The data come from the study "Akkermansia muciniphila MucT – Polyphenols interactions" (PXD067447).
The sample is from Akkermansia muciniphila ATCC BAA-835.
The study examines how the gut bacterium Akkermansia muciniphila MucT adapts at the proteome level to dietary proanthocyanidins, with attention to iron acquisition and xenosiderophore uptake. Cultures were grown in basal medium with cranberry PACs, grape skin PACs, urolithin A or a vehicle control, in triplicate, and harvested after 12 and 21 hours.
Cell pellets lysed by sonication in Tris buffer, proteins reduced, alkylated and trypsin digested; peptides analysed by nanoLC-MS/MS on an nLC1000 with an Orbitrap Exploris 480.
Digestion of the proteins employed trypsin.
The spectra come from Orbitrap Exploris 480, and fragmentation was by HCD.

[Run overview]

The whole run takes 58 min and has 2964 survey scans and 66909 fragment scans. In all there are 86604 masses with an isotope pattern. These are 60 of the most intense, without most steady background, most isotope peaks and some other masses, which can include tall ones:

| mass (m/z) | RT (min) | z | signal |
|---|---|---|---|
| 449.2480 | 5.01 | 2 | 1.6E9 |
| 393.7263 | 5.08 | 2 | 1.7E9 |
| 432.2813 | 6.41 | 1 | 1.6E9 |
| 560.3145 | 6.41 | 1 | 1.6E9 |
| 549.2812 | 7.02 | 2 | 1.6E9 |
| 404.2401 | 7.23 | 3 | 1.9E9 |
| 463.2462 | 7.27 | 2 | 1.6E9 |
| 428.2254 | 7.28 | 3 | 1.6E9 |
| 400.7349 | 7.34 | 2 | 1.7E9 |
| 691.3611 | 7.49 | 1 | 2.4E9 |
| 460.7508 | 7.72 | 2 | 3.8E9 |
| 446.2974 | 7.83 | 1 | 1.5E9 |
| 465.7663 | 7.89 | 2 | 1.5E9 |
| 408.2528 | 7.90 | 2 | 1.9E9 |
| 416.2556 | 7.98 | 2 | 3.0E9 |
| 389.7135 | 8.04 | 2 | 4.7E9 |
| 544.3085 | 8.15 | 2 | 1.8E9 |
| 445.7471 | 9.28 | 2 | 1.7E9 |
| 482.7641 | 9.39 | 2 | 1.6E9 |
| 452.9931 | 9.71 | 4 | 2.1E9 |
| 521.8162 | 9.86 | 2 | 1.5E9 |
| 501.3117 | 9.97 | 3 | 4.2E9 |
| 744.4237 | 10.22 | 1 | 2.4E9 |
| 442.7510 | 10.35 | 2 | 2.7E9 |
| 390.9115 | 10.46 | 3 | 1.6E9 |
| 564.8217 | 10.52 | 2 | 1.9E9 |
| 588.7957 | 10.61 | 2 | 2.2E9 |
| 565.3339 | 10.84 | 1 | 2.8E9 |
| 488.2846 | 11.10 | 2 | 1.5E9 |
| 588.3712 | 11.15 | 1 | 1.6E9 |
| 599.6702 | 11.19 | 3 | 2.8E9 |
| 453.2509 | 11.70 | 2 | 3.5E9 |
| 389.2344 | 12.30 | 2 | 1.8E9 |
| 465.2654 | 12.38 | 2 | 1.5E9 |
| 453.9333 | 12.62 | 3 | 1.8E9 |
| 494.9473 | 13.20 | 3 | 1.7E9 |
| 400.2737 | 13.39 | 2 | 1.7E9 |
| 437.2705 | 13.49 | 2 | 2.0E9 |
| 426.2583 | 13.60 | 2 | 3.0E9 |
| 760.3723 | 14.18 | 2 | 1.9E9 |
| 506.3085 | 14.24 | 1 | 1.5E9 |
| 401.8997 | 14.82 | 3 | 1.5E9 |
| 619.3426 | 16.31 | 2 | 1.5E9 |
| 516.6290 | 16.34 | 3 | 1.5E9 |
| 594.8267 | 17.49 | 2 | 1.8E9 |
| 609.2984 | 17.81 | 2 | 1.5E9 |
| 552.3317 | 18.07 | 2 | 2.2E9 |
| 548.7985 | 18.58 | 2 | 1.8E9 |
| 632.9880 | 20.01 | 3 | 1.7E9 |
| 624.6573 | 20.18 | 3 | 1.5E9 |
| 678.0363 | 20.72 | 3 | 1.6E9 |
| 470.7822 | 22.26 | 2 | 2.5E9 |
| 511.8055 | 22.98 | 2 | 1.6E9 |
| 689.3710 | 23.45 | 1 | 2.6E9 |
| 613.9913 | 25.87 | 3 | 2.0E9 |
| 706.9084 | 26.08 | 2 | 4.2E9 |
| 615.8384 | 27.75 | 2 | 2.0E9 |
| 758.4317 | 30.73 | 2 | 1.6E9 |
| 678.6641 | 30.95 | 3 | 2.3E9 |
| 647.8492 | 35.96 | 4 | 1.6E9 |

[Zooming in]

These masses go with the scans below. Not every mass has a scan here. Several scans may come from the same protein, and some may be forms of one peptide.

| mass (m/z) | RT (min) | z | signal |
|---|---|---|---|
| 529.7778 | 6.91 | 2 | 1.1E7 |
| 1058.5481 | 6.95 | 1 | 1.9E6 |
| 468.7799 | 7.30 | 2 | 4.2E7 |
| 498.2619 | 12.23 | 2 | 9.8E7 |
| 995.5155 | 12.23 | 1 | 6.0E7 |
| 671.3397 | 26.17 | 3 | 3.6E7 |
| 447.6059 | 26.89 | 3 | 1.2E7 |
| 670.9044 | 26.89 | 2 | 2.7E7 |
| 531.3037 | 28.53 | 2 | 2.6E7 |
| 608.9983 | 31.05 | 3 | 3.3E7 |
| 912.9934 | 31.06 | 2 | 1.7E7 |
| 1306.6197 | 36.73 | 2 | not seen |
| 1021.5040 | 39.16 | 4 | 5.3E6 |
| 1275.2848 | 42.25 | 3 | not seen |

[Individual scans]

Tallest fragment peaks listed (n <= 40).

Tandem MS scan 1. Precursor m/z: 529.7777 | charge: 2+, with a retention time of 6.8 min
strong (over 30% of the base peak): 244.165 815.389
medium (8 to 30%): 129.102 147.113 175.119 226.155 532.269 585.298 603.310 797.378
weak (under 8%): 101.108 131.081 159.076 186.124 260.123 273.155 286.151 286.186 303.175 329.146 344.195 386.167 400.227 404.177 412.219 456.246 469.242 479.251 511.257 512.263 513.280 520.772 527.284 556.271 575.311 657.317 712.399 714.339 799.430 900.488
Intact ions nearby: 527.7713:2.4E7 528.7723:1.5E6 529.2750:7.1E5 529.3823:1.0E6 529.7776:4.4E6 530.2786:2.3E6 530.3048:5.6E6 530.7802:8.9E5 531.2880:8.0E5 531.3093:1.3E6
Assignments: 147.113 [y1] | 244.165 [y2] | 456.246 [y4] | 527.284 [y5] | 712.399 [y7] | 799.430 [y8] | 479.251 [y10^2] | 159.076 [b2] | 260.123 [b3] | 404.177 [b5] | 532.269 [b6] | 603.310 [b7] | 815.389 [b9] | 129.102 [y1-18] | 226.155 [y2-18] | 329.146 [b4-18] | 386.167 [b5-18] | 585.298 [b7-18] | 797.378 [b9-18] | 131.081 [a2] | 575.311 [a7] | 520.772 [p-18^2] | 186.124 [GK internal] | 273.155 [SGK internal] | 344.195 [SGKA internal] | 412.219 [KAPD internal] | 101.108 [imm(K)]
Putative IDs:
  TGTSGKAPDPK	0.99
Protein: Tetratricopeptide TPR_2 repeat protein (Amuc_0025, B2UL83)

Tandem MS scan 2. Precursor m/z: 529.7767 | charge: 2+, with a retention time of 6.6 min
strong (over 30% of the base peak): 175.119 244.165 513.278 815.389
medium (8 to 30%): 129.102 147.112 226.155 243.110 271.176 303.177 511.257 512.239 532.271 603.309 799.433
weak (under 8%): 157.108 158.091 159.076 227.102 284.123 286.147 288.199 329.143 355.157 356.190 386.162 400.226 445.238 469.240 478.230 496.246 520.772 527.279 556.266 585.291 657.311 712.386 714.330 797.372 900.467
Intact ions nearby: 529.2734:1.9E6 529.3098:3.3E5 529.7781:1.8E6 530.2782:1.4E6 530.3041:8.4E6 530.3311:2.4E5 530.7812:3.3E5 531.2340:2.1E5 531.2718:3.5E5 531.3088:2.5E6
The same precursor as scan 1 and at about the same time. The peaks in common include that scan's b6, b7, b9, y1, y2, y5, y7 and y8.
Assignments: 147.112 [y1] | 244.165 [y2] | 527.279 [y5] | 712.386 [y7] | 799.433 [y8] | 400.226 [y8^2] | 900.467 [y9] | 159.076 [b2] | 532.271 [b6] | 603.309 [b7] | 815.389 [b9] | 129.102 [y1-18] | 226.155 [y2-18] | 329.143 [b4-18] | 386.162 [b5-18] | 585.291 [b7-18] | 797.372 [b9-18] | 520.772 [p-18^2] | 284.123 [APD internal]
Putative IDs:
  TGTSGKAPDPK	0.99
Protein: Tetratricopeptide TPR_2 repeat protein (Amuc_0025, B2UL83)

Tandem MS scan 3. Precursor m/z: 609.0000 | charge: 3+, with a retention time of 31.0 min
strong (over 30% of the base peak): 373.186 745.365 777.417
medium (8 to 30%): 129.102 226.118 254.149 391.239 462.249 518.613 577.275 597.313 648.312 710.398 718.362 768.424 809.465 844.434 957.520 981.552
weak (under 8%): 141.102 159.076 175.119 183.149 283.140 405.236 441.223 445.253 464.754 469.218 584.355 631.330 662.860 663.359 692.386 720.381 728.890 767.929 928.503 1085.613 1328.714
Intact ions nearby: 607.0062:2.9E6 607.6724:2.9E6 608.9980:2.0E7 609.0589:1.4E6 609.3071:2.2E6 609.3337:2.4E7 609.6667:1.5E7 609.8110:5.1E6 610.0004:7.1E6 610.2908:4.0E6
Assignments: 175.119 [y1] | 462.249 [y4] | 577.275 [y5] | 648.312 [y6] | 745.365 [y7] | 373.186 [y7^2] | 844.434 [y8] | 957.520 [y9] | 1085.613 [y10] | 1328.714 [y12] | 728.890 [y13^2] | 777.417 [y14^2] | 518.613 [y14^3] | 159.076 [b2] | 981.552 [b9] | 720.381 [y13-17^2] | 254.149 [b3-18] | 226.118 [PQ internal] | 283.140 [PQG internal] | 469.218 [PQGW internal] | 597.313 [PQGWK internal] | 710.398 [PQGWKL internal]
Putative IDs:
  ASIPQGWKLVPADGMVR	0.99
Protein: Tetratricopeptide TPR_2 repeat protein (Amuc_0025, B2UL83)

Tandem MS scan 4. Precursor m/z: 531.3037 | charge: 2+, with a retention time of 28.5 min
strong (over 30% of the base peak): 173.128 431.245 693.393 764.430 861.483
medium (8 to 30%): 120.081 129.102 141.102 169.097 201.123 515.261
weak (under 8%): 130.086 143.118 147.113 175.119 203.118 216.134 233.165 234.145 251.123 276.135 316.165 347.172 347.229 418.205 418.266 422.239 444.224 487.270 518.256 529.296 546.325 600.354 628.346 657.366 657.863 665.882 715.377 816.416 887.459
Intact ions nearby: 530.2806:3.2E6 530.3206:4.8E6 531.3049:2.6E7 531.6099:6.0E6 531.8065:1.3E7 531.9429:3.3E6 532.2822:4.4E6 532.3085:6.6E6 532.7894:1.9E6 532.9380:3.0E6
Assignments: 147.113 [y1] | 234.145 [y2] | 347.229 [y3] | 418.266 [y4] | 546.325 [y5] | 693.393 [y6] | 764.430 [y7] | 861.483 [y8] | 431.245 [y8^2] | 201.123 [b2] | 715.377 [b7] | 129.102 [y1-18] | 130.086 [y1-17] | 216.134 [y2-18] | 529.296 [y5-17] | 422.239 [y8-18^2] | 173.128 [a2] | 141.102 [PA-28 internal] | 169.097 [PA internal] | 276.135 [FQ internal] | 316.165 [PAF internal] | 347.172 [AFQ internal] | 418.205 [AFQA internal] | 444.224 [PAFQ internal] | 515.261 [PAFQA internal] | 628.346 [PAFQAL internal] | 120.081 [imm(F)]
Putative IDs:
  SIPAFQALSK	0.99
Protein: Tetratricopeptide TPR_2 repeat protein (Amuc_0025, B2UL83)

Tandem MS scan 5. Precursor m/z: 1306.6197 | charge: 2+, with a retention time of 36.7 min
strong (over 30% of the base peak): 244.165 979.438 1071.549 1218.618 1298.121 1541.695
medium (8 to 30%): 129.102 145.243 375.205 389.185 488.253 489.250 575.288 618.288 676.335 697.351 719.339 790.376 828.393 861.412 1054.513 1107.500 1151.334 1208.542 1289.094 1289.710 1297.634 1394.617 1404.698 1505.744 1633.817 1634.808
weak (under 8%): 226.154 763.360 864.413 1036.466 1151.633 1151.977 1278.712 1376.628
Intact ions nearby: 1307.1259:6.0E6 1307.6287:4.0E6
Assignments: 244.165 [y2] | 375.205 [y3] | 489.250 [y4] | 618.288 [y5] | 719.339 [y6] | 790.376 [y7] | 861.412 [y8] | 1071.549 [y10] | 1218.618 [y11] | 1404.698 [y12] | 1505.744 [y13] | 1633.817 [y15] | 389.185 [b3] | 488.253 [b4] | 575.288 [b5] | 676.335 [b6] | 763.360 [b7] | 864.413 [b8] | 979.438 [b9] | 1036.466 [b10] | 1107.500 [b11] | 1208.542 [b12] | 1394.617 [b13] | 1541.695 [b14] | 129.102 [y1-18] | 226.154 [y2-18] | 1634.808 [y15 iso1]
Putative IDs:
  KMEVSTSTDGATWFPLAATENMPK	0.99
Protein: Tetratricopeptide TPR_2 repeat protein (Amuc_0025, B2UL83)

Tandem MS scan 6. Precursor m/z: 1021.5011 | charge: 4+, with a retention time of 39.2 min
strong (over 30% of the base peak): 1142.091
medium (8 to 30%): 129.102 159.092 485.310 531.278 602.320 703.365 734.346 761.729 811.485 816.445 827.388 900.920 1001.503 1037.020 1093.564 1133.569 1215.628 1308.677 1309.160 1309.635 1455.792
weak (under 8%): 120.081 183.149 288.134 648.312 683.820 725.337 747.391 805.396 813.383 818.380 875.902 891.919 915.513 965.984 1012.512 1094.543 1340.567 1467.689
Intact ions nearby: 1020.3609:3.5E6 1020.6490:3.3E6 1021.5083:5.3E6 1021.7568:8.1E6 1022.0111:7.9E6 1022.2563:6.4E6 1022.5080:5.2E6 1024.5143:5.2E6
Assignments: 531.278 [y5] | 602.320 [y6] | 703.365 [y7] | 816.445 [y8] | 915.513 [y9] | 1455.792 [y13] | 965.984 [y17^2] | 1001.503 [y18^2] | 1037.020 [y19^2] | 1093.564 [y20^2] | 1142.091 [y21^2] | 761.729 [y21^3] | 1215.628 [y22^2] | 1308.677 [y23^2] | 747.391 [b6] | 683.820 [b13^2] | 1467.689 [b14] | 734.346 [b14^2] | 827.388 [b15^2] | 900.920 [b16^2] | 129.102 [y1-18] | 1133.569 [y21-17^2] | 725.337 [b14-18^2] | 818.380 [b15-18^2] | 891.919 [b16-18^2] | 288.134 [TW internal] | 120.081 [imm(F)] | 159.092 [imm(W)]
Putative IDs:
  MKKMEVSTSTDGATWFPLAATENMPKEWVITAPEGTK	0.90
Protein: Tetratricopeptide TPR_2 repeat protein (Amuc_0025, B2UL83)

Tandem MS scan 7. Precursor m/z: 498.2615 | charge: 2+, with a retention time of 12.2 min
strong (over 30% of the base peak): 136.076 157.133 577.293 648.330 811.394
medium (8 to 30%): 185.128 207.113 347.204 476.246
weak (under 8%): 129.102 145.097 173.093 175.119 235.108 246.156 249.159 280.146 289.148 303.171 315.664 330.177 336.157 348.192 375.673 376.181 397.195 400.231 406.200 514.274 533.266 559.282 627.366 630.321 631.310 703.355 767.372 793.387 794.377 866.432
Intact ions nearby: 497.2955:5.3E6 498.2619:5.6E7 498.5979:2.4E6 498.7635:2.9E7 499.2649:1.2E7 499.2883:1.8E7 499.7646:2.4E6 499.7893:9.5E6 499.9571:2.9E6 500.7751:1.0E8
Assignments: 175.119 [y1] | 246.156 [y2] | 347.204 [y3] | 476.246 [y4] | 577.293 [y5] | 289.148 [y5^2] | 648.330 [y6] | 811.394 [y7] | 406.200 [y7^2] | 185.128 [b2] | 348.192 [b3] | 559.282 [y5-18] | 280.146 [y5-18^2] | 630.321 [y6-18] | 315.664 [y6-18^2] | 793.387 [y7-18] | 397.195 [y7-18^2] | 330.177 [b3-18] | 631.310 [b6-18] | 157.133 [a2] | 145.097 [AT-28 internal] | 173.093 [AT internal] | 207.113 [YA-28 internal] | 235.108 [YA internal] | 336.157 [YAT internal] | 136.076 [imm(Y)]
Putative IDs:
  AIYATETAR	0.99
Protein: Tetratricopeptide TPR_2 repeat protein (Amuc_0025, B2UL83)

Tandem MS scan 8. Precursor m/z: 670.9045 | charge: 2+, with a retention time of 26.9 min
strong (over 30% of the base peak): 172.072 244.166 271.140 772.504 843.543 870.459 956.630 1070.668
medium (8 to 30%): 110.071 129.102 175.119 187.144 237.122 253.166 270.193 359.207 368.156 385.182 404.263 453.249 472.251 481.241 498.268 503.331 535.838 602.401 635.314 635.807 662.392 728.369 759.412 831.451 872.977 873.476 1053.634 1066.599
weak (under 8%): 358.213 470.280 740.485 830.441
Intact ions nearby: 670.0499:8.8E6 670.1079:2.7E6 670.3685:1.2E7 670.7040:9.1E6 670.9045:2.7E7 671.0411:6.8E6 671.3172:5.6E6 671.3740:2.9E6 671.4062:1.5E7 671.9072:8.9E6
Assignments: 175.119 [y1] | 404.263 [y3] | 503.331 [y4] | 602.401 [y5] | 772.504 [y7] | 843.543 [y8] | 956.630 [y9] | 1070.668 [y10] | 535.838 [y10^2] | 172.072 [b2] | 271.140 [b3] | 385.182 [b4] | 498.268 [b5] | 1053.634 [y10-17] | 368.156 [b4-17] | 481.241 [b5-17] | 662.392 [p-17^2]
Putative IDs:
  NGVNLAGLVVTKR	0.99
Protein: Tetratricopeptide TPR_2 repeat protein (Amuc_0025, B2UL83)

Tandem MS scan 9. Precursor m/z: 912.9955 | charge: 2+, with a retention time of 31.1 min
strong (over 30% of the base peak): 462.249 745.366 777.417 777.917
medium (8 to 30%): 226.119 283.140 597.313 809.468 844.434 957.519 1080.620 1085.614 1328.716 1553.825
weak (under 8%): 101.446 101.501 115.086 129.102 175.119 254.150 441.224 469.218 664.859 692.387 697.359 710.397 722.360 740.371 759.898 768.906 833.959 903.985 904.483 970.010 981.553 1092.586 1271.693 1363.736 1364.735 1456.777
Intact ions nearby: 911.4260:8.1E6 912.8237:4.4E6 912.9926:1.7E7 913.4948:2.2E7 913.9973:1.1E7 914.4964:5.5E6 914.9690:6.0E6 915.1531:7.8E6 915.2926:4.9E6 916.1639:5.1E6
The same neutral mass as scan 3, at another charge and at about the same time. Recurring here: scan 3's y1, y4, y7, y8, y9, y10, y12 and y14^2.
Assignments: 175.119 [y1] | 462.249 [y4] | 745.366 [y7] | 844.434 [y8] | 957.519 [y9] | 1085.614 [y10] | 1271.693 [y11] | 1328.716 [y12] | 664.859 [y12^2] | 1456.777 [y13] | 1553.825 [y14] | 777.417 [y14^2] | 833.959 [y15^2] | 740.371 [b7] | 981.553 [b9] | 1080.620 [b10] | 1363.736 [b13] | 768.906 [y14-17^2] | 254.150 [b3-18] | 722.360 [b7-18] | 903.985 [p-18^2] | 904.483 [p-17^2] | 226.119 [PQ internal] | 283.140 [PQG internal] | 469.218 [PQGW internal] | 597.313 [PQGWK internal] | 710.397 [PQGWKL internal] | 777.917 [y14^2 iso1] | 1364.735 [b13 iso1]
Putative IDs:
  ASIPQGWKLVPADGMVR	0.99
Protein: Tetratricopeptide TPR_2 repeat protein (Amuc_0025, B2UL83)

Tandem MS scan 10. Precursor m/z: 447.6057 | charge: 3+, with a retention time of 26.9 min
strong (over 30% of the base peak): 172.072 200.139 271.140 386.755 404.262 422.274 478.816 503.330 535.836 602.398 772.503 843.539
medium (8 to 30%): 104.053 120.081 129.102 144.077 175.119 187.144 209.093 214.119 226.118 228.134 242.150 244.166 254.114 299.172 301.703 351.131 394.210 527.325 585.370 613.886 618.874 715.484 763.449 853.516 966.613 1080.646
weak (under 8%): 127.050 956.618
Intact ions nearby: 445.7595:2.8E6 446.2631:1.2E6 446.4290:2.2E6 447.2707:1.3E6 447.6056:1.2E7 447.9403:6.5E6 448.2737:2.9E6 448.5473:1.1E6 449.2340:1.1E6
The same neutral mass as scan 8, at another charge and at about the same time. The peaks in common include scan 8's y1, y3, y4, y5, y7, y8, y9 and y10^2.
Assignments: 175.119 [y1] | 404.262 [y3] | 503.330 [y4] | 602.398 [y5] | 301.703 [y5^2] | 715.484 [y6] | 772.503 [y7] | 386.755 [y7^2] | 843.539 [y8] | 422.274 [y8^2] | 956.618 [y9] | 478.816 [y9^2] | 535.836 [y10^2] | 585.370 [y11^2] | 613.886 [y12^2] | 172.072 [b2] | 271.140 [b3] | 527.325 [y10-17^2] | 254.114 [b3-17] | 144.077 [a2] | 200.139 [NL-28 internal] | 214.119 [VN internal] | 228.134 [NL internal] | 242.150 [LAG internal] | 299.172 [NLA internal]
Putative IDs:
  NGVNLAGLVVTKR	0.99
Protein: Tetratricopeptide TPR_2 repeat protein (Amuc_0025, B2UL83)

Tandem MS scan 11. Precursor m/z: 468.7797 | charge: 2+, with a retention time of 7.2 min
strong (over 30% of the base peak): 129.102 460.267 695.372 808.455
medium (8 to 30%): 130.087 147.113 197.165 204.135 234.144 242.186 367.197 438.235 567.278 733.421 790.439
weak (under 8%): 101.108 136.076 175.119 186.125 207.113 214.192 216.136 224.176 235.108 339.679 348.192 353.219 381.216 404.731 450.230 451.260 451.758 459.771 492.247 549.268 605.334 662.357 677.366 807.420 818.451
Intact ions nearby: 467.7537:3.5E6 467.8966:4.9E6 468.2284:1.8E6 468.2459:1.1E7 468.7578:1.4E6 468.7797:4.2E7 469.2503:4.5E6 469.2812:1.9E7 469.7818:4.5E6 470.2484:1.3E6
Assignments: 147.113 [y1] | 204.135 [y2] | 367.197 [y3] | 438.235 [y4] | 567.278 [y5] | 695.372 [y6] | 348.192 [y6^2] | 808.455 [y7] | 404.731 [y7^2] | 242.186 [b2] | 733.421 [b6] | 790.439 [b7] | 129.102 [y1-18] | 130.087 [y1-17] | 186.125 [y2-18] | 549.268 [y5-18] | 677.366 [y6-18] | 339.679 [y6-17^2] | 224.176 [b2-18] | 101.108 [a1] | 214.192 [a2] | 459.771 [p-18^2] | 460.267 [p-17^2] | 207.113 [AY-28 internal] | 235.108 [AY internal] | 492.247 [KEAY internal] | 136.076 [imm(Y)]
Putative IDs:
  KLKEAYGK	0.99
Protein: Tetratricopeptide TPR_2 repeat protein (Amuc_0025, B2UL83)

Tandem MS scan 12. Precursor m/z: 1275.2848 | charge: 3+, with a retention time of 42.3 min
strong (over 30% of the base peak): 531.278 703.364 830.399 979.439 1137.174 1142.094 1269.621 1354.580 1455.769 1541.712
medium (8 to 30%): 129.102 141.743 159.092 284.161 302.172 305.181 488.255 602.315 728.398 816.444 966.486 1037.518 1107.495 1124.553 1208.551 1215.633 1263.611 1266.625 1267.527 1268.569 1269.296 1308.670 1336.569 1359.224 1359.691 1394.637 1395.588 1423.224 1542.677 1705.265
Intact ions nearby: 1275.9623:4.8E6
Against scan 6, the neutral mass is about 259.14 Da lighter. The peaks in common include that scan's y5, y6, y7, y8, y13, y21^2, y22^2 and y23^2. Shifted by that mass: that scan's b6 to 488.255 (b4 here), b14 to 1208.551 (b12 here).
Assignments: 305.181 [y3] | 531.278 [y5] | 602.315 [y6] | 703.364 [y7] | 816.444 [y8] | 1455.769 [y13] | 728.398 [y13^2] | 1142.094 [y21^2] | 1215.633 [y22^2] | 1308.670 [y23^2] | 1423.224 [y26^2] | 488.255 [b4] | 979.439 [b9] | 1107.495 [b11] | 1208.551 [b12] | 1394.637 [b13] | 1541.712 [b14] | 129.102 [y1-18] | 1269.296 [p-18^3] | 1269.621 [p-17^3] | 159.092 [imm(W)]
Putative IDs:
  KMEVSTSTDGATWFPLAATENMPKEWVITAPEGTK	0.90
Protein: Tetratricopeptide TPR_2 repeat protein (Amuc_0025, B2UL83)

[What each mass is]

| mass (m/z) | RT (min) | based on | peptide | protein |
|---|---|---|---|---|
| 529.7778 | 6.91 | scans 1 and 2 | TGTSGKAPDPK | Tetratricopeptide TPR_2 repeat protein (B2UL83) |
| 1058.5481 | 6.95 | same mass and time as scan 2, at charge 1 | TGTSGKAPDPK | Tetratricopeptide TPR_2 repeat protein (B2UL83) |
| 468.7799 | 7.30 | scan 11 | KLKEAYGK | Tetratricopeptide TPR_2 repeat protein (B2UL83) |
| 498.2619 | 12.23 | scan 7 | AIYATETAR | Tetratricopeptide TPR_2 repeat protein (B2UL83) |
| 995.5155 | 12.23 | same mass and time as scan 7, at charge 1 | AIYATETAR | Tetratricopeptide TPR_2 repeat protein (B2UL83) |
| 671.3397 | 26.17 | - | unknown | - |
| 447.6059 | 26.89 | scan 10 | NGVNLAGLVVTKR | Tetratricopeptide TPR_2 repeat protein (B2UL83) |
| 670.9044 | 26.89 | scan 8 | NGVNLAGLVVTKR | Tetratricopeptide TPR_2 repeat protein (B2UL83) |
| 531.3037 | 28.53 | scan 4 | SIPAFQALSK | Tetratricopeptide TPR_2 repeat protein (B2UL83) |
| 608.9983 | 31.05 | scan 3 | ASIPQGWKLVPADGMVR | Tetratricopeptide TPR_2 repeat protein (B2UL83) |
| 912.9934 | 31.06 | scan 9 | ASIPQGWKLVPADGMVR | Tetratricopeptide TPR_2 repeat protein (B2UL83) |
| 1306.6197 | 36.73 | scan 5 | KMEVSTSTDGATWFPLAATENMPK | Tetratricopeptide TPR_2 repeat protein (B2UL83) |
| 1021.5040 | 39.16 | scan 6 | MKKMEVSTSTDGATWFPLAATENMPKEWVITAPEGTK | Tetratricopeptide TPR_2 repeat protein (B2UL83) |
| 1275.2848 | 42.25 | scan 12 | KMEVSTSTDGATWFPLAATENMPKEWVITAPEGTK | Tetratricopeptide TPR_2 repeat protein (B2UL83) |

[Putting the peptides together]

- Scans 1, 2, 3, 4, 5, 6, 7, 8, 9, 10, 11 and 12: 9 peptides of Tetratricopeptide TPR_2 repeat protein (Amuc_0025, B2UL83). These scans cover residues 586-623, 640-656, 696-708 and 715-751 of its 777 residues.